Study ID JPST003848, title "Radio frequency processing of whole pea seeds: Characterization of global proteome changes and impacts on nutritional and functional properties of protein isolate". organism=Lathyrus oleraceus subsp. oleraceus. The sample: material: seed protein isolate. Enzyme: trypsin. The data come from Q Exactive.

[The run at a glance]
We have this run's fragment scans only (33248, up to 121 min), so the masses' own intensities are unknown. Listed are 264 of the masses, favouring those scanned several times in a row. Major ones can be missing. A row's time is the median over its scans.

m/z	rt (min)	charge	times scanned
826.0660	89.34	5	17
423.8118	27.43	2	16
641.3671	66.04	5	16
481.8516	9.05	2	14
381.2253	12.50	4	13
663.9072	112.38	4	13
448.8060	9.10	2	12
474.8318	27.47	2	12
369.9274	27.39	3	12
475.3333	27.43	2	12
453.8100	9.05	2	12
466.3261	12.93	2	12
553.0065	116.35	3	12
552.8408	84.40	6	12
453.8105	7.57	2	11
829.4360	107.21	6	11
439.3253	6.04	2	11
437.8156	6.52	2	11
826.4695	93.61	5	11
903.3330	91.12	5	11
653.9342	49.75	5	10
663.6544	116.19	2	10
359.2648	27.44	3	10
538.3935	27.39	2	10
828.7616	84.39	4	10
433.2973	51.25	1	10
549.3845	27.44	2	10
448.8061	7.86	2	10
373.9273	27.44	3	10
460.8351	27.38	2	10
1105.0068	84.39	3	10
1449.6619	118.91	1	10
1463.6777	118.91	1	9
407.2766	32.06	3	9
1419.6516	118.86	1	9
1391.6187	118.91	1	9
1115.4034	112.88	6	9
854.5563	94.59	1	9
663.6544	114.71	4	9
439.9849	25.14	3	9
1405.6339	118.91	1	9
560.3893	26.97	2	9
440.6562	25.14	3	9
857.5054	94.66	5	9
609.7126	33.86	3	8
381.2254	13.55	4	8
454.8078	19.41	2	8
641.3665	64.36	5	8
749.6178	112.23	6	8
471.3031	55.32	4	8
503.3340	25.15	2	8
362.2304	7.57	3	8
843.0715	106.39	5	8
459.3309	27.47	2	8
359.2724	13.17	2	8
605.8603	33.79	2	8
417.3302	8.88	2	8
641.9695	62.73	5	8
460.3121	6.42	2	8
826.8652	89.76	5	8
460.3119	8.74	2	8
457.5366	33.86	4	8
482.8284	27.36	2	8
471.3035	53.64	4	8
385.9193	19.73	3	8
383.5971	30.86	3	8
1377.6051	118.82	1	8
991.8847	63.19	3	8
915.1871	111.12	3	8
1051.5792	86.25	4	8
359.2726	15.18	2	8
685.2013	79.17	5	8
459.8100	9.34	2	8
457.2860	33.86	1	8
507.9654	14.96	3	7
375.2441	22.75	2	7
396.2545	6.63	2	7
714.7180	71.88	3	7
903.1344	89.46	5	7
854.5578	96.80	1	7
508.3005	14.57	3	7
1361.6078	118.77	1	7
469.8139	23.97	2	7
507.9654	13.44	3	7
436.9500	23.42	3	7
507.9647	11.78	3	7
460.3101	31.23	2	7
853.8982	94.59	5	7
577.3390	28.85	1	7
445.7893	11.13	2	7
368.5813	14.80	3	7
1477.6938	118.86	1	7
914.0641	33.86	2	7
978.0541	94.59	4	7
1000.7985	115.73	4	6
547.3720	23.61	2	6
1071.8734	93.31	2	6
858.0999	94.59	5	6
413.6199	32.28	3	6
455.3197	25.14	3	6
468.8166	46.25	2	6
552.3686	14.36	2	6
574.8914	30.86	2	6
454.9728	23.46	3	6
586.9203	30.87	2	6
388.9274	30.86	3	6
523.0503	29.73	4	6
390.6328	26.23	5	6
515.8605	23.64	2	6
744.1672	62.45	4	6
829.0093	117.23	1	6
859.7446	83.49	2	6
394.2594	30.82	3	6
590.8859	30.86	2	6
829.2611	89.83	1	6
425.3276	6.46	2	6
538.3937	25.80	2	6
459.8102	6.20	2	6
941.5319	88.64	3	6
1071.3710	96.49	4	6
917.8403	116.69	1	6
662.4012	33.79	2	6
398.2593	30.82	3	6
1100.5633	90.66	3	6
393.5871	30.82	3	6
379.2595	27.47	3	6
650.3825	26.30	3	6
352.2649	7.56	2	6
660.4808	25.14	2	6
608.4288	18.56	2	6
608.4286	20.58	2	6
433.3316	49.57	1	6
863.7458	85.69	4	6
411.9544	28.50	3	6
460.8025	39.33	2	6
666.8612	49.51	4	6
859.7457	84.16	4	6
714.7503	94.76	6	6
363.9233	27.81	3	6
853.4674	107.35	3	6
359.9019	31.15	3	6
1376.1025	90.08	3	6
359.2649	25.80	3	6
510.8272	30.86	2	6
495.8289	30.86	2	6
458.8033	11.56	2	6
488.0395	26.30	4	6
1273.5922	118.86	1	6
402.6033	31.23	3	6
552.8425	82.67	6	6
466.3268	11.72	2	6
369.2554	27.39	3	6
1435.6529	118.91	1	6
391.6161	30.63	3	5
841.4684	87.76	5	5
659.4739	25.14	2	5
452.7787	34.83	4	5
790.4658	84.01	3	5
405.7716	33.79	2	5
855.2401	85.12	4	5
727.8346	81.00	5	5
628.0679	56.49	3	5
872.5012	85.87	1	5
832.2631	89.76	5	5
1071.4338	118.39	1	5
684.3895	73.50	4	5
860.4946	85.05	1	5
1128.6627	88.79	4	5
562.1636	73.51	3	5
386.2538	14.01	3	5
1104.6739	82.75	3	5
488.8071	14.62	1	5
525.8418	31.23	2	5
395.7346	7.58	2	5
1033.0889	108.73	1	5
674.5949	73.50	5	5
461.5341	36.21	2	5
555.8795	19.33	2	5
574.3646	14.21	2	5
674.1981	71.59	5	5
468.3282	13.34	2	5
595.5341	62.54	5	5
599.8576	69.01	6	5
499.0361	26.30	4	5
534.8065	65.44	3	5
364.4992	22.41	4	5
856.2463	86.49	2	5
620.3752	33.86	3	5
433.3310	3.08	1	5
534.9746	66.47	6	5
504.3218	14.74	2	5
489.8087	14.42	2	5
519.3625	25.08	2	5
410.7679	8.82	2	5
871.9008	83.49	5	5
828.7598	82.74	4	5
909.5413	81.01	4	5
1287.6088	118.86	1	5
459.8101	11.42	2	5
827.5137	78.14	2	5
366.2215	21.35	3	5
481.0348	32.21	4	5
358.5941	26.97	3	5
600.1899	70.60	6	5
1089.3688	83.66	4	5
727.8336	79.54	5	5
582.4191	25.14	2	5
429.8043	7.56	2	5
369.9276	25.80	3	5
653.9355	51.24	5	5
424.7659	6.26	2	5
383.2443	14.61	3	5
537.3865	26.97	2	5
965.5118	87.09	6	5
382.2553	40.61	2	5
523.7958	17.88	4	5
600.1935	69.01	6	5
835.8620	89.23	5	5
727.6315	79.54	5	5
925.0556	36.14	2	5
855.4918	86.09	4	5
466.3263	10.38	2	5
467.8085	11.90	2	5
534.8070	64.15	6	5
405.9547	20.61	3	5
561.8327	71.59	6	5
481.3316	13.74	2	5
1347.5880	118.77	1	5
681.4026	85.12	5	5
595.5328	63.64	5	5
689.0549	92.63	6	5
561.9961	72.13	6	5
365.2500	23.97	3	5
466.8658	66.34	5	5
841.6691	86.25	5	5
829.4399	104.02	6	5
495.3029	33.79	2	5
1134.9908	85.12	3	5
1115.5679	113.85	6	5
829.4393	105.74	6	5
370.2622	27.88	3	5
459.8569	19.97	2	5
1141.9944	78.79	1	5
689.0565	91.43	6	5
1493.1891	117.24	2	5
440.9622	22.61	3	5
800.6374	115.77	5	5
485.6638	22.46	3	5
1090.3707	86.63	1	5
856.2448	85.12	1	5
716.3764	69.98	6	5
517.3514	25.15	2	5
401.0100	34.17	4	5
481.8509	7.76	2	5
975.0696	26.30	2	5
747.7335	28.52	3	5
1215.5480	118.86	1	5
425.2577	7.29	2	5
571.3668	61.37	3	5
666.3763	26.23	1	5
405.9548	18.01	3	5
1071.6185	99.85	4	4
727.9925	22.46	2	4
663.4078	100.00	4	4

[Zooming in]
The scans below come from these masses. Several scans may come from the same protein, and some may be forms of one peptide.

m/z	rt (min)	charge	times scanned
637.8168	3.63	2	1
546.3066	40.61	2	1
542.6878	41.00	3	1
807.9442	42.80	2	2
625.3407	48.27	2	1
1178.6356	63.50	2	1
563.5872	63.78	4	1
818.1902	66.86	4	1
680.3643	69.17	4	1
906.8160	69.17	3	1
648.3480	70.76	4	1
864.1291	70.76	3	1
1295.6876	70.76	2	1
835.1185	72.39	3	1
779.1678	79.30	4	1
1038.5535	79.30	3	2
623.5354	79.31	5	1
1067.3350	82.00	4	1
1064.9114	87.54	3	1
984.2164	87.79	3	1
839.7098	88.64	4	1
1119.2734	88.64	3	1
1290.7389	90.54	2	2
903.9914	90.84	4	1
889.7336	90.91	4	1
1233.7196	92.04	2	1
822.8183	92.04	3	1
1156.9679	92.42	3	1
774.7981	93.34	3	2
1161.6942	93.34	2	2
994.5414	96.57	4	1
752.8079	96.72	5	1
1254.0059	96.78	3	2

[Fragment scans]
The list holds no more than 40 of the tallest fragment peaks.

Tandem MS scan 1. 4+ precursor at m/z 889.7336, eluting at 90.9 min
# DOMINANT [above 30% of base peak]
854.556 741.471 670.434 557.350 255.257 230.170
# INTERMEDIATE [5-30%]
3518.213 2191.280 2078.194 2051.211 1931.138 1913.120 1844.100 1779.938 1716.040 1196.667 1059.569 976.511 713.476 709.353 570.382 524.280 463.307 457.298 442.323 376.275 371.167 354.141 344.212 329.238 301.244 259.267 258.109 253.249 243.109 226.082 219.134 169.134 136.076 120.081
Fragment matches:
- 741.471: b5
- 557.350: b3
- 670.434: b4
- 230.170: tag ion
- 854.556: b6
- 2078.194: b17
- 1931.138: b16
- 120.081: immonium F
- 329.238: b1
- 136.076: immonium Y
- 2191.280: b18
- 1913.120: b16-H2O
- 301.244: a1
- 1716.040: b14
- 1844.100: b15
- 442.323: b2
- 524.280: int PGQLQ
- 243.109: int NQ
- 371.167: int QNQ
- 713.476: a5
- 219.134: y2
Interpretation: (tmt)-VLDLAIPVNRPGQLQSFLLSGNQNQQNYLS
Confidence: 90%
Could also be: -

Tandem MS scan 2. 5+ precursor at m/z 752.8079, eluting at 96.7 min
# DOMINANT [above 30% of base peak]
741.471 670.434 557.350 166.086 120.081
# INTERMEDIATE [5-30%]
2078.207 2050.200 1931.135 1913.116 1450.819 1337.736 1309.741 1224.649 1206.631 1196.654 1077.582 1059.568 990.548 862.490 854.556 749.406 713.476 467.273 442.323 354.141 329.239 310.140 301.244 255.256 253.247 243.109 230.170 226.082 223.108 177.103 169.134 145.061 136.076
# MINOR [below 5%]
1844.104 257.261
Relative to scan 1, the neutral mass is about 204.10 Da heavier. Recurring here: scan 1's b2, b3, b4, b5, b6, b15, b16 and b17.
Fragment matches:
- 741.471: b5
- 557.350: b3
- 670.434: b4
- 120.081: immonium F
- 166.086: y1
- 223.108: y2
- 136.076: immonium Y
- 854.556: b6
- 329.239: b1
- 230.170: tag ion
- 749.406: precursor-NH3^5
- 2078.207: b17
- 442.323: b2
- 1931.135: b16
- 310.140: y3
- 1913.116: b16-H2O
- 243.109: int NQ
- 467.273: int PVNR
- 301.244: a1
- 713.476: a5
- 2050.200: a17
- 145.061: int SG
- 1844.104: b15
Interpretation: (tmt)-VLDLAIPVNRPGQLQSFLLSGNQNQQNYLSGF
Confidence: 90%
Could also be: -

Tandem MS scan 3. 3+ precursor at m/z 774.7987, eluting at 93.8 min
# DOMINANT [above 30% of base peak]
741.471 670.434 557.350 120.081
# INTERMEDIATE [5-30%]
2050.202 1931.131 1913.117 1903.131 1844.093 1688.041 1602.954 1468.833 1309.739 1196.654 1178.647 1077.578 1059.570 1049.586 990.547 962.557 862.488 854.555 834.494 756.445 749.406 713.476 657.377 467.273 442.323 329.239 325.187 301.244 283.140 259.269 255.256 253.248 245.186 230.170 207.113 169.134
Fragment matches:
- 741.471: b5
- 557.350: b3
- 670.434: b4
- 120.081: immonium F
- 854.555: b6
- 230.170: tag ion
- 329.239: b1
- 301.244: a1
- 1903.131: a16
- 245.186: y2
- 442.323: b2
- 283.140: int PGQ
- 713.476: a5
- 1602.954: b13
- 1913.117: b16-H2O
- 1844.093: b15
- 1931.131: b16
- 1468.833: y13
- 467.273: int PVNR
Interpretation: (tmt)-VLDLAIPVNRPGQLQSFLL
Confidence: 50%
Could also be: (tmt)-VLDLAIPVNRPGQIQSFLL, 50%

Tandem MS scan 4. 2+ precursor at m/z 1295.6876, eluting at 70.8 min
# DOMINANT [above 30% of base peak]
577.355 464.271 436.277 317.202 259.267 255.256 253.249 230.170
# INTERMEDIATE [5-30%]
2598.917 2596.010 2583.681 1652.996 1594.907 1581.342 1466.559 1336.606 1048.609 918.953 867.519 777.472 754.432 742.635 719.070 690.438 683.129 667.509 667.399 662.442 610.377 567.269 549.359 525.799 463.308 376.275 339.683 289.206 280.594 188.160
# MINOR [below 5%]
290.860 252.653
Fragment matches:
- 230.170: tag ion
- 577.355: b3
- 464.271: b2
- 317.202: b1
- 436.277: a2
- 754.432: y5
- 549.359: a3
- 690.438: b4
- 667.399: y4
- 376.275: y1
- 867.519: y6
- 463.308: y2
- 777.472: b5
- 610.377: y3
- 662.442: a4
- 289.206: a1
Interpretation: (tmt)-SFLLSGNQNQQNYLSGFSK(tmt)
Confidence: 99%
Could also be: -

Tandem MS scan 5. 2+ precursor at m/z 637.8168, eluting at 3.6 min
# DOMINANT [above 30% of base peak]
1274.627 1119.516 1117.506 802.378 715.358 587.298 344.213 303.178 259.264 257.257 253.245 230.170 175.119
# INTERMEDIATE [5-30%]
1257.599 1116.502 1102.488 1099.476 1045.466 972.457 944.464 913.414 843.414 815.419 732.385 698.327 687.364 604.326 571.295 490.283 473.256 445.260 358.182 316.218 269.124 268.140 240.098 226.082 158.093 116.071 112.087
Fragment matches:
- 1274.627: precursor
- 303.178: y2
- 175.119: y1
- 230.170: tag ion
- 715.358: b4
- 587.298: b3
- 344.213: b1
- 802.378: y6
- 473.256: b2
- 843.414: b5
- 445.260: a2
- 972.457: b6
- 158.093: y1-NH3
- 687.364: a4
- 815.419: a5
- 112.087: immonium R-NH3
- 698.327: b4-NH3
- 944.464: a6
- 316.218: a1
- 913.414: y7-H2O
Interpretation: (tmt)-NENQQEQR
Confidence: 99%
Could also be: -

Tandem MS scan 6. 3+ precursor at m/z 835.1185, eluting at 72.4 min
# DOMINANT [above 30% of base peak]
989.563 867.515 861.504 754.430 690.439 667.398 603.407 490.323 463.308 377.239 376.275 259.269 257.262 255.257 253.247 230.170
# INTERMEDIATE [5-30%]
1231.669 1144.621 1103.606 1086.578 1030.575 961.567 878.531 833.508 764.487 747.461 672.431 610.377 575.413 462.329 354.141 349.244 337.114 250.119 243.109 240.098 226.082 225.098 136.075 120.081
Against scan 4, this peptide measures about 87.03 Da lighter. Shared peaks include scan 4's y1, y2, y3, y4, y5 and y6. Moved by the same mass: scan 4's b2 to 377.239 (b1 here), b3 to 490.323 (b2 here), b4 to 603.407 (b3 here), b5 to 690.439 (b4 here).
Fragment matches:
- 754.430: y5
- 603.407: b3
- 490.323: b2
- 230.170: tag ion
- 667.398: y4
- 463.308: y2
- 377.239: b1
- 690.439: b4
- 861.504: b6
- 376.275: y1
- 989.563: b7
- 867.515: y6
- 747.461: b5
- 1103.606: b8
- 610.377: y3
- 1231.669: b9
- 136.075: immonium Y
- 243.109: int NQ
- 462.329: a2
- 833.508: a6
- 349.244: a1
- 120.081: immonium F
- 1086.578: b8-NH3
- 575.413: a3
- 672.431: b4-H2O
- 961.567: a7
- 1030.575: y7
- 1144.621: y8
Interpretation: (tmt)-FLLSGNQNQQNYLSGFSK(tmt)
Confidence: 99%
Could also be: -

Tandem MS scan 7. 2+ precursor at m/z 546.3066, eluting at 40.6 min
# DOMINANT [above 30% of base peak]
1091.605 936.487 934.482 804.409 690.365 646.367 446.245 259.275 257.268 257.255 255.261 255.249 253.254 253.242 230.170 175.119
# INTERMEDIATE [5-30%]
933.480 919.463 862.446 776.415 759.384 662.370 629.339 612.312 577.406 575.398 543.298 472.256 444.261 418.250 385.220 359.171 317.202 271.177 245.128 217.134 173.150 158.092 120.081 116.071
Fragment matches:
- 446.245: b2
- 646.367: y5
- 1091.605: precursor
- 230.170: tag ion
- 175.119: y1
- 804.409: b5
- 690.365: b4
- 543.298: b3
- 359.171: int PFN
- 317.202: b1
- 662.370: a4
- 418.250: a2
- 120.081: immonium F
- 158.092: y1-NH3
- 776.415: a5
- 629.339: y5-NH3
- 385.220: y3-NH3
- 472.256: int PFNL
- 271.177: y2-NH3
Interpretation: (tmt)-SEPFNLR
Confidence: 99%
Could also be: -

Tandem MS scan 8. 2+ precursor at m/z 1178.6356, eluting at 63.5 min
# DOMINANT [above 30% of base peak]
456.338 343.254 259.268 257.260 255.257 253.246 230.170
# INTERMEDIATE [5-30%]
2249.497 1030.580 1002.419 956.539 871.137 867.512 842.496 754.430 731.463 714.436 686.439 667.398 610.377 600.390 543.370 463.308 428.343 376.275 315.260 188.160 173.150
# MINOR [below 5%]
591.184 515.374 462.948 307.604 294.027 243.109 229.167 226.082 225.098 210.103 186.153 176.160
Against scan 6, the neutral mass is about 147.08 Da lighter. The peaks in common include scan 6's y1, y2, y3, y4, y5, y6 and y7. Moved by the same mass: scan 6's b2 to 343.254 (b1 here), b3 to 456.338 (b2 here), b4 to 543.370 (b3 here), b5 to 600.390 (b4 here), b6 to 714.436 (b5 here).
Fragment matches:
- 230.170: tag ion
- 343.254: b1
- 456.338: b2
- 754.430: y5
- 315.260: a1
- 463.308: y2
- 543.370: b3
- 667.398: y4
- 376.275: y1
- 714.436: b5
- 842.496: b6
- 686.439: a5
- 600.390: b4
- 1030.580: y7
- 428.343: a2
- 956.539: b7
- 610.377: y3
- 867.512: y6
- 515.374: a3
Interpretation: (tmt)-LLSGNQNQQNYLSGFSK(tmt)
Confidence: 99%
Could also be: -

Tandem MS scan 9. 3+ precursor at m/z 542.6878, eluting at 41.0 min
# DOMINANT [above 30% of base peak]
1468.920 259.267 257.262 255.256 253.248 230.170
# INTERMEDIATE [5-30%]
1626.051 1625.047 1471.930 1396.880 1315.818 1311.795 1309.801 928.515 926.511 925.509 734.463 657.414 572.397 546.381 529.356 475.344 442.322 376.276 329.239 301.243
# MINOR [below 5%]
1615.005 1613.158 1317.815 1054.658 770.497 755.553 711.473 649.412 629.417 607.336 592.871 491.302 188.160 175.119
Fragment matches:
- 230.170: tag ion
- 572.397: y3
- 1626.051: precursor
- 376.276: y1
- 329.239: b1
- 657.414: b4
- 301.243: a1
- 442.322: b2
- 529.356: b3
- 475.344: y2
- 1054.658: b7
- 711.473: y4-NH3
- 770.497: b5
- 592.871: y8++
- 649.412: y9++
- 629.417: a4
Interpretation: (tmt)-VISQIQRPVK(tmt)
Confidence: 99%
Could also be: -

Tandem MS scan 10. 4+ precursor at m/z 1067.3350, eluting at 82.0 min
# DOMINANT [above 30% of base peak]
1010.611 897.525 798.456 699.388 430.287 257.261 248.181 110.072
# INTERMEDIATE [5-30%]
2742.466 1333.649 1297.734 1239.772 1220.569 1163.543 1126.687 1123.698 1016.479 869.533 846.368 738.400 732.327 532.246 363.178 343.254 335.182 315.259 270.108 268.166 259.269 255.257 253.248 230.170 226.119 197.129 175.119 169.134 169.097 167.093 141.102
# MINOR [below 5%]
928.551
Fragment matches:
- 110.072: immonium H
- 430.287: b2
- 230.170: tag ion
- 1220.569: y11
- 343.254: b1
- 1016.479: y9
- 363.178: int PAGH
- 175.119: y1
- 1333.649: y12
- 846.368: y7
- 532.246: y4
- 1297.734: b11-H2O
- 315.259: a1
- 268.166: int PVA
- 226.119: int PAG
- 1163.543: y10
- 732.327: y6
Interpretation: (tmt)-LSSGDVFVIPAGHPVAVK(tmt)ASSNLDLLGFGINAEN(deam)NQR
Confidence: 40%
Could also be: (tmt)-LSSGDVFVIPAGHPVAVK(tmt)ASSNLDLLGFGINAENNQ(deam)R, 30%; (tmt)-LSSGDVFVIPAGHPVAVK(tmt)ASSNLDLLGFGINAENN(deam)QR, 15%

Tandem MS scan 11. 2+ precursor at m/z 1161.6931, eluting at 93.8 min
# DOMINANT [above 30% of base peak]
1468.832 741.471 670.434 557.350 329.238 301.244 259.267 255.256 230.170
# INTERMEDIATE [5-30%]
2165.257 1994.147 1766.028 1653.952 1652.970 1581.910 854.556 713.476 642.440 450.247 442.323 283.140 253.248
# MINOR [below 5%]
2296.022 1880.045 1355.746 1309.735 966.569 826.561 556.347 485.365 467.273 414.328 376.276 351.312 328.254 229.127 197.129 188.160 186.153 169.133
Fragment matches:
- 557.350: b3
- 741.471: b5
- 230.170: tag ion
- 1468.832: y13
- 670.434: b4
- 329.238: b1
- 301.244: a1
- 854.556: b6
- 442.323: b2
- 1766.028: y16
- 283.140: int PGQ
- 1581.910: y14
- 1994.147: y18
- 713.476: a5
- 642.440: a4
- 826.561: a6
- 169.133: int PV-CO
- 467.273: int PVNR
- 414.328: a2
- 197.129: int PV
Interpretation: (tmt)-VLDLAIPVNRPGQLQSFLL
Confidence: 45%
Could also be: (tmt)-VLDLAIPVNRPGQIQSFLL, 45%

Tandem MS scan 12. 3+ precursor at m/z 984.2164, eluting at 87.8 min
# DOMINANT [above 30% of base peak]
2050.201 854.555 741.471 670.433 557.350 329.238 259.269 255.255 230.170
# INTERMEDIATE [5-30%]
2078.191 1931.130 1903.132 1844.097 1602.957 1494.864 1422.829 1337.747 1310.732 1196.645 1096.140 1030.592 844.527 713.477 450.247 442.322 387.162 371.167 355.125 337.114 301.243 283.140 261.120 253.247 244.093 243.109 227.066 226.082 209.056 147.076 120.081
Fragment matches:
- 557.350: b3
- 741.471: b5
- 230.170: tag ion
- 670.433: b4
- 854.555: b6
- 329.238: b1
- 2050.201: a17
- 2078.191: b17
- 301.243: a1
- 1844.097: b15
- 1931.130: b16
- 120.081: immonium F
- 1602.957: b13
- 442.322: b2
- 243.109: y2-H2O
- 1096.140: b18++
- 1903.132: a16
- 713.477: a5
- 147.076: y1
- 244.093: y2-NH3
- 261.120: y2
- 283.140: int PGQ
- 371.167: y3-H2O
- 387.162: int SGNQ
- 1030.592: b17-H2O++
Interpretation: (tmt)-VLDLAIPVNRPGQIQSFLLSGNQNQ
Confidence: 50%
Could also be: (tmt)-VLDLAIPVNRPGQLQSFLLSGNQNQ, 50%

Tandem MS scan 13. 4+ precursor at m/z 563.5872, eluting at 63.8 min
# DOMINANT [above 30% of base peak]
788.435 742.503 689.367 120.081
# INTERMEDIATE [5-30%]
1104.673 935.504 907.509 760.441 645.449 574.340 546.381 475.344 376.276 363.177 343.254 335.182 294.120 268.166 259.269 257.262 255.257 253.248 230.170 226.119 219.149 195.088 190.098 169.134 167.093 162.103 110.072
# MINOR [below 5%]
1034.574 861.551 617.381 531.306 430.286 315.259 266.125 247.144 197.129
Fragment matches:
- 689.367: b5
- 742.503: y5
- 788.435: b6
- 120.081: immonium F
- 546.381: y3
- 935.504: b7
- 376.276: y1
- 363.177: int PAGH
- 110.072: immonium H
- 230.170: tag ion
- 1104.673: y9
- 167.093: int GH-CO
- 475.344: y2
- 645.449: y4
- 343.254: b1
- 219.149: int VF-CO
- 907.509: a7
- 268.166: int PVA
- 195.088: int GH
- 169.134: int PV-CO
- 574.340: b4
- 760.441: a6
- 226.119: int PAG
- 1034.574: b8
- 315.259: a1
- 197.129: int PV
- 247.144: int VF
- 430.286: b2
- 266.125: int AGH
Interpretation: (tmt)-LSSGDVFVIPAGHPVAVK(tmt)
Confidence: 99%
Could also be: -

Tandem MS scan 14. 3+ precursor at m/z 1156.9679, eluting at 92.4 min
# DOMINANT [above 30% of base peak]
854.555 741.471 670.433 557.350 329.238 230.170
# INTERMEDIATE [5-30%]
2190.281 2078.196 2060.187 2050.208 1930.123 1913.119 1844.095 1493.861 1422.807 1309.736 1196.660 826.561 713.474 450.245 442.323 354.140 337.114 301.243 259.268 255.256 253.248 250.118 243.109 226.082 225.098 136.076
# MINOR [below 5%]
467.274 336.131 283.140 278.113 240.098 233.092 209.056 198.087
Against scan 1, the neutral mass is about 87.02 Da lighter. Shared peaks include that scan's b1, b2, b3, b4, b5, b6, b15 and b17.
Fragment matches:
- 741.471: b5
- 557.350: b3
- 670.433: b4
- 854.555: b6
- 230.170: tag ion
- 329.238: b1
- 2050.208: a17
- 301.243: a1
- 136.076: immonium Y
- 2078.196: b17
- 442.323: b2
- 243.109: int NQ
- 1913.119: b16-H2O
- 250.118: int NY-CO
- 2060.187: b17-H2O
- 1844.095: b15
- 826.561: a6
- 713.474: a5
- 283.140: int PGQ
- 278.113: int NY
- 467.274: int PVNR
Interpretation: (tmt)-VLDLAIPVNRPGQLQSFLLSGNQNQQNYL
Confidence: 90%
Could also be: -

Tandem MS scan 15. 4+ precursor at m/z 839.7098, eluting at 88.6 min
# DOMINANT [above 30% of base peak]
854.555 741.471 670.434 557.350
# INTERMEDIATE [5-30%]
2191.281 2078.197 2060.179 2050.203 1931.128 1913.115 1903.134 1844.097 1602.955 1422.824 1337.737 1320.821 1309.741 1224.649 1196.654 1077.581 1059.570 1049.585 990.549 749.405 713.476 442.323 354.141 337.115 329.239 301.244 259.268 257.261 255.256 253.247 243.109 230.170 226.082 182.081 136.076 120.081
Against scan 14, the neutral mass is about 113.07 Da lighter. The peaks in common include scan 14's b1, b2, b3, b4, b5, b6, b15 and b17.
Fragment matches:
- 741.471: b5
- 557.350: b3
- 670.434: b4
- 854.555: b6
- 1931.128: b16
- 2078.197: b17
- 2050.203: a17
- 120.081: immonium F
- 1913.115: b16-H2O
- 230.170: tag ion
- 136.076: immonium Y
- 329.239: b1
- 1844.097: b15
- 301.244: a1
- 2191.281: b18
- 1903.134: a16
- 243.109: int NQ
- 442.323: b2
- 1320.821: b10
- 1602.955: b13
- 182.081: y1
- 713.476: a5
- 2060.179: b17-H2O
Interpretation: (tmt)-VLDLAIPVNRPGQLQSFLLSGNQNQQNY
Confidence: 90%
Could also be: -

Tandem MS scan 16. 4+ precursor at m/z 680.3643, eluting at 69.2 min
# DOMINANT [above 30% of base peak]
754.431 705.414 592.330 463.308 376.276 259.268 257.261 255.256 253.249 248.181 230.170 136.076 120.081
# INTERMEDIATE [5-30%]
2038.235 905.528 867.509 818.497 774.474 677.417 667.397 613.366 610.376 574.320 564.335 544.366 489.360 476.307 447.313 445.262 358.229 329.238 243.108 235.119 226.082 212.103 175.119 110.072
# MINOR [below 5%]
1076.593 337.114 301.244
Relative to scan 4, this peptide measures about 128.07 Da heavier. The peaks in common include scan 4's y1, y2, y3, y4, y5 and y6. Moved by the same mass: that scan's b1 to 445.262 (b2 here), b2 to 592.330 (b3 here), b3 to 705.414 (b4 here), b4 to 818.497 (b5 here), b5 to 905.528 (b6 here).
Fragment matches:
- 230.170: tag ion
- 705.414: b4
- 592.330: b3
- 376.276: y1
- 463.308: y2
- 120.081: immonium F
- 136.076: immonium Y
- 754.431: y5
- 818.497: b5
- 667.397: y4
- 445.262: b2
- 358.229: b1
- 610.376: y3
- 564.335: a3
- 905.528: b6
- 867.509: y6
- 243.108: int NQ
- 677.417: a4
- 574.320: b3-H2O
- 1076.593: b8
Interpretation: (tmt)-QSFLLSGNQNQQNYLSGFSK(tmt)
Confidence: 99%
Could also be: -

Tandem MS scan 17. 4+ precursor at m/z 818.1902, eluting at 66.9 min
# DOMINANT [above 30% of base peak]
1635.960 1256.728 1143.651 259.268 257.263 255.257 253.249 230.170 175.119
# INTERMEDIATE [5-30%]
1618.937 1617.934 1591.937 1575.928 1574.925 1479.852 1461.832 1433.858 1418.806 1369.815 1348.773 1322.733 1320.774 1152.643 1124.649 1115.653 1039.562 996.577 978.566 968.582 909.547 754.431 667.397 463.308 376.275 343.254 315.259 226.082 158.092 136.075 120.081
Against scan 16, this peptide measures about 551.30 Da heavier. Recurring here: scan 16's y1, y2, y4 and y5. Shifted by that mass: scan 16's b1 to 909.547 (b6 here), b2 to 996.577 (b7 here), b3 to 1143.651 (b8 here), b4 to 1256.728 (b9 here), b5 to 1369.815 (b10 here).
Fragment matches:
- 230.170: tag ion
- 1143.651: b8
- 1256.728: b9
- 1115.653: a8
- 996.577: b7
- 754.431: y5
- 909.547: b6
- 463.308: y2
- 667.397: y4
- 968.582: a7
- 1369.815: b10
- 136.075: immonium Y
- 120.081: immonium F
- 978.566: b7-H2O
- 376.275: y1
Interpretation: (tmt)-RPGQLQSFLLSGNQNQQNYLSGFSK(tmt)
Confidence: 90%
Could also be: -

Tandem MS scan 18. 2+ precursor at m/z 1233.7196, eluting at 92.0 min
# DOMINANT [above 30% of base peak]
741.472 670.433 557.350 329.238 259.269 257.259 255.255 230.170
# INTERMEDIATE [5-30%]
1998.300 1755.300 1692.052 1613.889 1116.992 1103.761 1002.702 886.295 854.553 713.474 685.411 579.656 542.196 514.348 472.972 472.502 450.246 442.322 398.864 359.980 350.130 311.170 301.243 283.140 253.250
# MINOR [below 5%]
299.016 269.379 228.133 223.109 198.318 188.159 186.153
Fragment matches:
- 557.350: b3
- 230.170: tag ion
- 741.472: b5
- 670.433: b4
- 329.238: b1
- 301.243: a1
- 854.553: b6
- 713.474: a5
- 442.322: b2
- 283.140: int PGQ
- 311.170: int PVN
Interpretation: (tmt)-VLDLAIPVNRPGQLQSFLLSG
Confidence: 45%
Could also be: (tmt)-VLDLAIPVNRPGQIQSFLLSG, 45%

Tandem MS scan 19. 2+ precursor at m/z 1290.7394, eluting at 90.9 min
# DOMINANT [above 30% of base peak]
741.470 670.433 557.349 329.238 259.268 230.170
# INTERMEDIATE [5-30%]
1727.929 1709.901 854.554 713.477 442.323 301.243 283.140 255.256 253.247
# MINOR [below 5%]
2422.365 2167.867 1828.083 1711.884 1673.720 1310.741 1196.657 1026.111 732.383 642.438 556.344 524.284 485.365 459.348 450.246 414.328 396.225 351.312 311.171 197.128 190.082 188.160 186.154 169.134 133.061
Fragment matches:
- 557.349: b3
- 741.470: b5
- 230.170: tag ion
- 670.433: b4
- 329.238: b1
- 301.243: a1
- 854.554: b6
- 442.323: b2
- 1709.901: y16-NH3
- 283.140: int PGQ
- 713.477: a5
- 642.438: a4
- 133.061: y1
- 197.128: int PV
- 414.328: a2
- 524.284: int PGQLQ
- 311.171: int PVN
- 396.225: int PGQL
- 169.134: int PV-CO
- 190.082: y2
Interpretation: (tmt)-VLDLAIPVNRPGQLQSFLLSGN
Confidence: 45%
Could also be: (tmt)-VLDLAIPVNRPGQIQSFLLSGN, 45%

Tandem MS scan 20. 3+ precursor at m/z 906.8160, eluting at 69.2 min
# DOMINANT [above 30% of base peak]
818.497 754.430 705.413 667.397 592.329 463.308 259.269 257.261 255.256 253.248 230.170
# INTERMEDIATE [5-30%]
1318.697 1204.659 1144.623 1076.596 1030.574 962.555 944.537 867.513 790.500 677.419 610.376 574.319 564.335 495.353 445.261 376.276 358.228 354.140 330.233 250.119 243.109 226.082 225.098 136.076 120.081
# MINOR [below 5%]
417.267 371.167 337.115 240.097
Same neutral mass as scan 16, in a different charge state and at about the same time. Recurring here: scan 16's b5, b8, y1, y2, y3, y4, y5 and y6.
Fragment matches:
- 705.413: b4
- 754.430: y5
- 592.329: b3
- 818.497: b5
- 230.170: tag ion
- 667.397: y4
- 463.308: y2
- 867.513: y6
- 445.261: b2
- 358.228: b1
- 376.276: y1
- 564.335: a3
- 1076.596: b8
- 677.419: a4
- 610.376: y3
- 1030.574: y7
- 1204.659: b9
- 243.109: int NQ
- 962.555: b7
- 136.076: immonium Y
- 574.319: b3-H2O
- 790.500: a5
- 330.233: a1
- 1318.697: b10
- 1144.623: y8
- 944.537: b7-H2O
- 120.081: immonium F
- 417.267: a2
- 371.167: int QNQ
Interpretation: (tmt)-QSFLLSGNQNQQNYLSGFSK(tmt)
Confidence: 99%
Could also be: -

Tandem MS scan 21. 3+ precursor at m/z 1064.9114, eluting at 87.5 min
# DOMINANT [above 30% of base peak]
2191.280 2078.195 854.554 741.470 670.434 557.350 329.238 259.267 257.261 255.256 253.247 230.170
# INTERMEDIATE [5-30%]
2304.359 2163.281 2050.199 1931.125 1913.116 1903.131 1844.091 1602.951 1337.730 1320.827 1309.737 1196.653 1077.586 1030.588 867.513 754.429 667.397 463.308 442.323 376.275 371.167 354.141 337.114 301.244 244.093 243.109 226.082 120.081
Against scan 15, this peptide measures about 163.10 Da lighter. The peaks in common include scan 15's b5, b6, b10, b13, b15, b16, b17 and b18.
Fragment matches:
- 741.470: b5
- 557.350: b3
- 230.170: tag ion
- 854.554: b6
- 670.434: b4
- 2078.195: b17
- 2191.280: b18
- 329.238: b1
- 2050.199: a17
- 1931.125: b16
- 243.109: y2-H2O
- 301.244: a1
- 1844.091: b15
- 442.323: b2
- 2304.359: b19
- 1320.827: b10
- 2163.281: a18
- 1602.951: b13
- 371.167: y3-H2O
- 1913.116: b16-H2O
- 1903.131: a16
- 244.093: y2-NH3
- 1030.588: b17-H2O++
- 120.081: immonium F
Interpretation: (tmt)-VLDLAIPVNRPGQLQSFLLSGNQNQQN
Confidence: 99%
Could also be: -

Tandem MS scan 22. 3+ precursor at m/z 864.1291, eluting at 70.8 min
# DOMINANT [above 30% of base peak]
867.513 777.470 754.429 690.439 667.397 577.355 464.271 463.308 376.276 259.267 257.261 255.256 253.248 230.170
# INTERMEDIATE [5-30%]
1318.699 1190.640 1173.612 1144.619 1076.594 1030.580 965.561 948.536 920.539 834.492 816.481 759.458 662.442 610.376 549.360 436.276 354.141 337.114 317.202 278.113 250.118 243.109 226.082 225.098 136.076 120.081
Same neutral mass as scan 4, at another charge and at about the same time. Recurring here: scan 4's b4, b5, y1, y2, y3, y4, y5 and y6.
Fragment matches:
- 577.355: b3
- 690.439: b4
- 754.429: y5
- 464.271: b2
- 230.170: tag ion
- 463.308: y2
- 667.397: y4
- 376.276: y1
- 777.470: b5
- 867.513: y6
- 1076.594: b8
- 948.536: b7
- 549.360: a3
- 136.076: immonium Y
- 610.376: y3
- 317.202: b1
- 834.492: b6
- 243.109: int NQ
- 1190.640: b9
- 1030.580: y7
- 436.276: a2
- 816.481: b6-H2O
- 1173.612: b9-NH3
- 1318.699: b10
- 759.458: b5-H2O
- 1144.619: y8
- 278.113: int NY
- 920.539: a7
- 250.118: int NY-CO
- 120.081: immonium F
- 662.442: a4
Interpretation: (tmt)-SFLLSGNQNQQNYLSGFSK(tmt)
Confidence: 99%
Could also be: -

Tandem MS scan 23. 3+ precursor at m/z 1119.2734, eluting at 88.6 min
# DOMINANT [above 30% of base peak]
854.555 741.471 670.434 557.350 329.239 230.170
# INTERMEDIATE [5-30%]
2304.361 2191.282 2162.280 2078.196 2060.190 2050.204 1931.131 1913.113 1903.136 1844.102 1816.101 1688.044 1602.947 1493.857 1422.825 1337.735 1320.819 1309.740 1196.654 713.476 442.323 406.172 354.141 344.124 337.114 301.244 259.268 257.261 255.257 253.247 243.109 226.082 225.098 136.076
Same neutral mass as scan 15, at another charge and at about the same time. The peaks in common include that scan's b5, b6, b10, b13, b15, b16, b17 and b18.
Fragment matches:
- 557.350: b3
- 741.471: b5
- 854.555: b6
- 670.434: b4
- 230.170: tag ion
- 329.239: b1
- 2050.204: a17
- 301.244: a1
- 2078.196: b17
- 1931.131: b16
- 2191.282: b18
- 1844.102: b15
- 442.323: b2
- 243.109: int NQ
- 2060.190: b17-H2O
- 1913.113: b16-H2O
- 136.076: immonium Y
- 713.476: a5
- 1903.136: a16
- 406.172: y3-H2O
- 2304.361: b19
- 1602.947: b13
- 1816.101: a15
- 1320.819: b10
Interpretation: (tmt)-VLDLAIPVNRPGQLQSFLLSGNQNQQNY
Confidence: 90%
Could also be: -

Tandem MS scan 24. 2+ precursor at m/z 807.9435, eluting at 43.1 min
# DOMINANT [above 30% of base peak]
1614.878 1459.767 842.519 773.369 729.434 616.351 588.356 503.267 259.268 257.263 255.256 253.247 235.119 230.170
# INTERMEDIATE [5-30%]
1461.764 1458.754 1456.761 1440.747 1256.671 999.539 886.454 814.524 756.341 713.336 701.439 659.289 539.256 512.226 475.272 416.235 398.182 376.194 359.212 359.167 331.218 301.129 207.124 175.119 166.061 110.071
Fragment matches:
- 729.434: b5
- 616.351: b4
- 235.119: int PH
- 842.519: b6
- 773.369: y6
- 1614.878: precursor
- 503.267: b3
- 230.170: tag ion
- 588.356: a4
- 1256.671: y11
- 331.218: a1
- 701.439: a5
- 207.124: int PH-CO
- 756.341: y6-NH3
- 359.212: b1
- 175.119: y1
- 475.272: a3
- 110.071: immonium H
- 301.129: int HY
- 398.182: int PHY
- 376.194: y3
- 999.539: y8
- 512.226: int PHYN
- 416.235: b2
- 886.454: y7
- 659.289: y5-NH3
- 539.256: y4
- 359.167: y3-NH3
- 814.524: a6
Interpretation: (tmt)-EGSLLLPHYNSR
Confidence: 50%
Could also be: (tmt)-EGSILLPHYNSR, 50%

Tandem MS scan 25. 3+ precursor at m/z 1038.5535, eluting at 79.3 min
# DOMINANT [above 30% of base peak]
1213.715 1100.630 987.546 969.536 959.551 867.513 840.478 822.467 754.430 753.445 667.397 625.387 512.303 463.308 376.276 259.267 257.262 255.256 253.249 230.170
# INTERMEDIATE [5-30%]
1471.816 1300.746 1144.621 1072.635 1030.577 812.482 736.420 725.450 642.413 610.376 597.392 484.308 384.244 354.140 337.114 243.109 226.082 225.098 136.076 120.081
Compared with scan 17, this peptide measures about 156.09 Da lighter. Shared peaks include that scan's y1, y2, y4 and y5. Shifted by that mass: scan 17's b6 to 753.445 (b5 here), b7 to 840.478 (b6 here), b8 to 987.546 (b7 here), b9 to 1100.630 (b8 here), b10 to 1213.715 (b9 here).
Fragment matches:
- 754.430: y5
- 987.546: b7
- 1100.630: b8
- 840.478: b6
- 230.170: tag ion
- 667.397: y4
- 463.308: y2
- 512.303: b3
- 822.467: b6-H2O
- 625.387: b4
- 867.513: y6
- 753.445: b5
- 1213.715: b9
- 959.551: a7
- 376.276: y1
- 969.536: b7-H2O
- 120.081: immonium F
- 1030.577: y7
- 1144.621: y8
- 610.376: y3
- 243.109: int NQ
- 1072.635: a8
- 597.392: a4
- 484.308: a3
- 1300.746: b10
- 725.450: a5
- 812.482: a6
- 384.244: b2
- 136.076: immonium Y
- 736.420: b5-NH3
- 1471.816: b12
Interpretation: (tmt)-PGQLQSFLLSGNQNQQNYLSGFSK(tmt)
Confidence: 98%
Could also be: -

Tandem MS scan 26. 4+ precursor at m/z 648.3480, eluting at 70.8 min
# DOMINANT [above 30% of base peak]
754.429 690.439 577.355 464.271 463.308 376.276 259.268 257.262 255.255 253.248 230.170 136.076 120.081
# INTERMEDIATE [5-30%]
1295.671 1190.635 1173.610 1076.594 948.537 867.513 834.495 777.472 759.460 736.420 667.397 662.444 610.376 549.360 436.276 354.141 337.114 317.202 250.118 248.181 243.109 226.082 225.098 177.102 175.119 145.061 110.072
The same neutral mass as scan 4, in a different charge state and at about the same time. The peaks in common include scan 4's b4, b5, y1, y2, y3, y4, y5 and y6.
Fragment matches:
- 577.355: b3
- 463.308: y2
- 690.439: b4
- 754.429: y5
- 120.081: immonium F
- 464.271: b2
- 136.076: immonium Y
- 230.170: tag ion
- 376.276: y1
- 667.397: y4
- 610.376: y3
- 317.202: b1
- 549.360: a3
- 777.472: b5
- 948.537: b7
- 243.109: int NQ
- 1076.594: b8
- 834.495: b6
- 436.276: a2
- 867.513: y6
- 1173.610: b9-NH3
- 759.460: b5-H2O
- 1190.635: b9
- 145.061: int SG
- 662.444: a4
- 736.420: y5-H2O
Interpretation: (tmt)-SFLLSGNQNQQNYLSGFSK(tmt)
Confidence: 99%
Could also be: -

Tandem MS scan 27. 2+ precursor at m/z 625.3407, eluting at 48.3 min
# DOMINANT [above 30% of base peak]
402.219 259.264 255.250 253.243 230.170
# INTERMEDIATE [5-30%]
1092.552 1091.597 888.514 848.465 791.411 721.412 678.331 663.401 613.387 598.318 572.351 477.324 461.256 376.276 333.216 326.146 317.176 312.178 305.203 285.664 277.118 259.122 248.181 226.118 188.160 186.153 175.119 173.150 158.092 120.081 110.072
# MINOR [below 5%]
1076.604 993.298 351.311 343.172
Fragment matches:
- 230.170: tag ion
- 402.219: b2
- 848.465: y7
- 175.119: y1
- 678.331: b4
- 120.081: immonium F
- 791.411: b5
- 572.351: y5
- 158.092: y1-NH3
- 343.172: y3-NH3
Interpretation: (tmt)-GDFELVGQR
Confidence: 99%
Could also be: -

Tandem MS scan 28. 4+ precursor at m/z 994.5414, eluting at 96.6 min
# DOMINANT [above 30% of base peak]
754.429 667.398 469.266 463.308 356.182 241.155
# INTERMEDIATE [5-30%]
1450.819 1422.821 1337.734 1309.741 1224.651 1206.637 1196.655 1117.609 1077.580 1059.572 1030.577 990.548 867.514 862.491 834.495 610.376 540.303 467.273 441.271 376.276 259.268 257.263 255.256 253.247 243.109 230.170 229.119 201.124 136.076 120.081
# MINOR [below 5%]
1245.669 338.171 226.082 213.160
Compared with scan 17, this peptide measures about 705.40 Da heavier. Shared peaks include scan 17's y1, y2, y4 and y5.
Fragment matches:
- 754.429: y5
- 667.398: y4
- 463.308: y2
- 441.271: b4
- 867.514: y6
- 376.276: y1
- 230.170: tag ion
- 610.376: y3
- 1030.577: y7
- 467.273: int PVNR
- 120.081: immonium F
- 136.076: immonium Y
- 213.160: b2
Interpretation: VLDLAIPVNRPGQLQSFLLSGNQNQQNYLSGFSK(tmt)
Confidence: 90%
Could also be: -

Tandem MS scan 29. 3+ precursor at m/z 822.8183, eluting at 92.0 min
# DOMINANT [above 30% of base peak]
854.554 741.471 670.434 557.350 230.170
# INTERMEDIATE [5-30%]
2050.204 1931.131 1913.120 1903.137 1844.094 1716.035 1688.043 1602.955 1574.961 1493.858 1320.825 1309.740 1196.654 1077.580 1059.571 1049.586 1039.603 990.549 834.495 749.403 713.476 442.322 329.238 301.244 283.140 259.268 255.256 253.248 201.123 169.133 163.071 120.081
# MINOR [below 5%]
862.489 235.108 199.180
Fragment matches:
- 741.471: b5
- 557.350: b3
- 670.434: b4
- 854.554: b6
- 230.170: tag ion
- 120.081: immonium F
- 329.238: b1
- 1931.131: b16
- 1913.120: b16-H2O
- 1844.094: b15
- 301.244: a1
- 1903.137: a16
- 442.322: b2
- 163.071: y2
- 201.123: int LS
- 1602.955: b13
- 1716.035: b14
- 1574.961: a13
- 1039.603: b17++
- 1320.825: b10
- 713.476: a5
- 283.140: int PGQ
- 1688.043: a14
- 235.108: int SF
Interpretation: (tmt)-VLDLAIPVNRPGQLQSFLLSG
Confidence: 50%
Could also be: (tmt)-VLDLAIPVNRPGQIQSFLLSG, 50%

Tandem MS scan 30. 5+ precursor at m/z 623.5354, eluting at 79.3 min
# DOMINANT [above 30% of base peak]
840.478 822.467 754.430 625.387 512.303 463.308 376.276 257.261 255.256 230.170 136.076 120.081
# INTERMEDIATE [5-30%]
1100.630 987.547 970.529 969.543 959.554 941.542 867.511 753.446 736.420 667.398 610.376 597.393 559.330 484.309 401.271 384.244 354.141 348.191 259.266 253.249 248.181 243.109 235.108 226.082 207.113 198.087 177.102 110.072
The same neutral mass as scan 25, in a different charge state and at about the same time. Recurring here: scan 25's b7, b8, y1, y2, y3, y4, y5 and y6.
Fragment matches:
- 512.303: b3
- 120.081: immonium F
- 463.308: y2
- 822.467: b6-H2O
- 754.430: y5
- 625.387: b4
- 376.276: y1
- 136.076: immonium Y
- 840.478: b6
- 230.170: tag ion
- 987.547: b7
- 667.398: y4
- 610.376: y3
- 753.446: b5
- 384.244: b2
- 484.309: a3
- 1100.630: b8
- 969.543: b7-H2O
- 207.113: int SF-CO
- 235.108: int SF
- 597.393: a4
- 243.109: int NQ
- 959.554: a7
- 867.511: y6
- 736.420: b5-NH3
- 348.191: int SFL
- 970.529: b7-NH3
Interpretation: (tmt)-PGQLQSFLLSGNQNQQNYLSGFSK(tmt)
Confidence: 99%
Could also be: -

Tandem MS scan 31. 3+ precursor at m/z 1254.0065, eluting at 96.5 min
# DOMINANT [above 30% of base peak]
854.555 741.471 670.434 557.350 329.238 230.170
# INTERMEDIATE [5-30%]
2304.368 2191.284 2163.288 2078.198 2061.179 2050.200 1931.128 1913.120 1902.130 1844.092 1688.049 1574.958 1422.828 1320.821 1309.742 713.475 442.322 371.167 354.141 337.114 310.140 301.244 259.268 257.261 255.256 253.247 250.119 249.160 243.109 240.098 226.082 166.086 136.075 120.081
Same neutral mass as scan 2, at another charge and at about the same time. The peaks in common include scan 2's b4, b5, b6, b15, b16, b17, y1 and y3.
Fragment matches:
- 557.350: b3
- 741.471: b5
- 670.434: b4
- 854.555: b6
- 230.170: tag ion
- 329.238: b1
- 2078.198: b17
- 2050.200: a17
- 2191.284: b18
- 301.244: a1
- 1931.128: b16
- 442.322: b2
- 1844.092: b15
- 243.109: int NQ
- 136.075: immonium Y
- 2304.368: b19
- 2163.288: a18
- 166.086: y1
- 713.475: a5
- 120.081: immonium F
- 1320.821: b10
- 1913.120: b16-H2O
- 2061.179: b17-NH3
- 310.140: y3
- 371.167: int QNQ
Interpretation: (tmt)-VLDLAIPVNRPGQLQSFLLSGNQNQQNYLSGF
Confidence: 90%
Could also be: -

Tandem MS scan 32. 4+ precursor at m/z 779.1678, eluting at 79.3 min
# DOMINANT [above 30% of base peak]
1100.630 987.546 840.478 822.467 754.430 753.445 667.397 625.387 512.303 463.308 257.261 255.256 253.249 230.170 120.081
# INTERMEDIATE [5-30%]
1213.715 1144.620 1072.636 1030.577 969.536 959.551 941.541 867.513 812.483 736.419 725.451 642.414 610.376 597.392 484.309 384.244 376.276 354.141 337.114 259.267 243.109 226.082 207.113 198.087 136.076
Same neutral mass as scan 30, in a different charge state and at about the same time. Recurring here: scan 30's b7, b8, y1, y2, y3, y4, y5 and y6.
Fragment matches:
- 822.467: b6-H2O
- 754.430: y5
- 840.478: b6
- 512.303: b3
- 120.081: immonium F
- 987.546: b7
- 463.308: y2
- 625.387: b4
- 667.397: y4
- 1100.630: b8
- 230.170: tag ion
- 753.445: b5
- 376.276: y1
- 867.513: y6
- 969.536: b7-H2O
- 136.076: immonium Y
- 959.551: a7
- 610.376: y3
- 1213.715: b9
- 243.109: int NQ
- 597.392: a4
- 1030.577: y7
- 484.309: a3
- 812.483: a6
- 384.244: b2
- 1072.636: a8
- 1144.620: y8
- 736.419: b5-NH3
- 725.451: a5
Interpretation: (tmt)-PGQLQSFLLSGNQNQQNYLSGFSK(tmt)
Confidence: 99%
Could also be: -

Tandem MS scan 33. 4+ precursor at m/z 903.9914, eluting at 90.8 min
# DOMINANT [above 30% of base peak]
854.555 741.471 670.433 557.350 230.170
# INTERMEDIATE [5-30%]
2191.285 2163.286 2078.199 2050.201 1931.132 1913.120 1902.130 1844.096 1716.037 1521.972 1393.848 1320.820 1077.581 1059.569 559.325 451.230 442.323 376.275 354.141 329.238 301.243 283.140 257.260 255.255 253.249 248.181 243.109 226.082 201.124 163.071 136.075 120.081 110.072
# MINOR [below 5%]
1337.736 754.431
Relative to scan 1, the neutral mass is about 57.03 Da heavier. Shared peaks include scan 1's b4, b5, b6, b14, b15, b16, b17 and b18.
Fragment matches:
- 741.471: b5
- 557.350: b3
- 670.433: b4
- 854.555: b6
- 230.170: tag ion
- 2078.199: b17
- 1931.132: b16
- 329.238: b1
- 2191.285: b18
- 120.081: immonium F
- 136.075: immonium Y
- 2050.201: a17
- 1913.120: b16-H2O
- 1844.096: b15
- 1320.820: b10
- 243.109: int NQ
- 301.243: a1
- 442.323: b2
- 2163.286: a18
- 163.071: y2
- 283.140: int PGQ
- 201.124: int LS
- 1716.037: b14
Interpretation: (tmt)-VLDLAIPVNRPGQLQSFLLSGNQNQQNYLSG
Confidence: 90%
Could also be: -

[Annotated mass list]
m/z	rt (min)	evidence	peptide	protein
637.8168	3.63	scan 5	(tmt)-NENQQEQR	Vicilin (P13918)
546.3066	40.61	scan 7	(tmt)-SEPFNLR	Vicilin (P13918)
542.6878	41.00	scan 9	(tmt)-VISQIQRPVK(tmt)	Vicilin (P13918)
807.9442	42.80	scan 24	(tmt)-EGSLLLPHYNSR (I or L uncertain)	Vicilin (P13918)
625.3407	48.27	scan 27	(tmt)-GDFELVGQR	Vicilin (P13918)
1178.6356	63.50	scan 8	(tmt)-LLSGNQNQQNYLSGFSK(tmt)	Vicilin (P13918)
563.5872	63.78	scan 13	(tmt)-LSSGDVFVIPAGHPVAVK(tmt)	Vicilin (P13918)
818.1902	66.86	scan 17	(tmt)-RPGQLQSFLLSGNQNQQNYLSGFSK(tmt)	Vicilin (P13918)
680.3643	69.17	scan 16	(tmt)-QSFLLSGNQNQQNYLSGFSK(tmt)	Vicilin (P13918)
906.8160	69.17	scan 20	(tmt)-QSFLLSGNQNQQNYLSGFSK(tmt)	Vicilin (P13918)
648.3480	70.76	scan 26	(tmt)-SFLLSGNQNQQNYLSGFSK(tmt)	Vicilin (P13918)
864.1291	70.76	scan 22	(tmt)-SFLLSGNQNQQNYLSGFSK(tmt)	Vicilin (P13918)
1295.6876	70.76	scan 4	(tmt)-SFLLSGNQNQQNYLSGFSK(tmt)	Vicilin (P13918)
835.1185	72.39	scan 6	(tmt)-FLLSGNQNQQNYLSGFSK(tmt)	Vicilin (P13918)
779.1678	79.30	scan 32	(tmt)-PGQLQSFLLSGNQNQQNYLSGFSK(tmt)	Vicilin (P13918)
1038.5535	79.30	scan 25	(tmt)-PGQLQSFLLSGNQNQQNYLSGFSK(tmt)	Vicilin (P13918)
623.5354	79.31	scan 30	(tmt)-PGQLQSFLLSGNQNQQNYLSGFSK(tmt)	Vicilin (P13918)
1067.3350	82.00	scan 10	(tmt)-LSSGDVFVIPAGHPVAVK(tmt)ASSNLDLLGFGINAEN(deam)NQR (site uncertain)	Vicilin (P13918)
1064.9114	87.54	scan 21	(tmt)-VLDLAIPVNRPGQLQSFLLSGNQNQQN	Vicilin (P13918)
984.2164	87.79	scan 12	(tmt)-VLDLAIPVNRPGQIQSFLLSGNQNQ (I or L uncertain)	Vicilin (P13918)
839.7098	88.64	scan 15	(tmt)-VLDLAIPVNRPGQLQSFLLSGNQNQQNY	Vicilin (P13918)
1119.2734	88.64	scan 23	(tmt)-VLDLAIPVNRPGQLQSFLLSGNQNQQNY	Vicilin (P13918)
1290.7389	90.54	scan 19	(tmt)-VLDLAIPVNRPGQLQSFLLSGN (I or L uncertain)	Vicilin (P13918)
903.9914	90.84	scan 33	(tmt)-VLDLAIPVNRPGQLQSFLLSGNQNQQNYLSG	Vicilin (P13918)
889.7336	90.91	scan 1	(tmt)-VLDLAIPVNRPGQLQSFLLSGNQNQQNYLS	Vicilin (P13918)
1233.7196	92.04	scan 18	(tmt)-VLDLAIPVNRPGQLQSFLLSG (I or L uncertain)	Vicilin (P13918)
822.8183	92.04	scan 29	(tmt)-VLDLAIPVNRPGQLQSFLLSG (I or L uncertain)	Vicilin (P13918)
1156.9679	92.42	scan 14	(tmt)-VLDLAIPVNRPGQLQSFLLSGNQNQQNYL	Vicilin (P13918)
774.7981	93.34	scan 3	(tmt)-VLDLAIPVNRPGQLQSFLL (I or L uncertain)	Vicilin (P13918)
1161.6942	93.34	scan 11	(tmt)-VLDLAIPVNRPGQLQSFLL (I or L uncertain)	Vicilin (P13918)
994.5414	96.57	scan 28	VLDLAIPVNRPGQLQSFLLSGNQNQQNYLSGFSK(tmt)	Vicilin (P13918)
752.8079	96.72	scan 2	(tmt)-VLDLAIPVNRPGQLQSFLLSGNQNQQNYLSGF	Vicilin (P13918)
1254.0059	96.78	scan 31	(tmt)-VLDLAIPVNRPGQLQSFLLSGNQNQQNYLSGF	Vicilin (P13918)

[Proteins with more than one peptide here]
- Scans 1, 2, 3, 4, 5, 6, 7, 8, 9, 10, 11, 12, 13, 14, 15, 16, 17, 18, 19, 20, 21, 22, 23, 24, 25, 26, 27, 28, 29, 30, 31, 32 and 33: 24 peptides of Vicilin (P13918). These scans cover residues 146-179, 251-257, 295-306, 318-334, 359-395 and 405-414 of its 459 residues.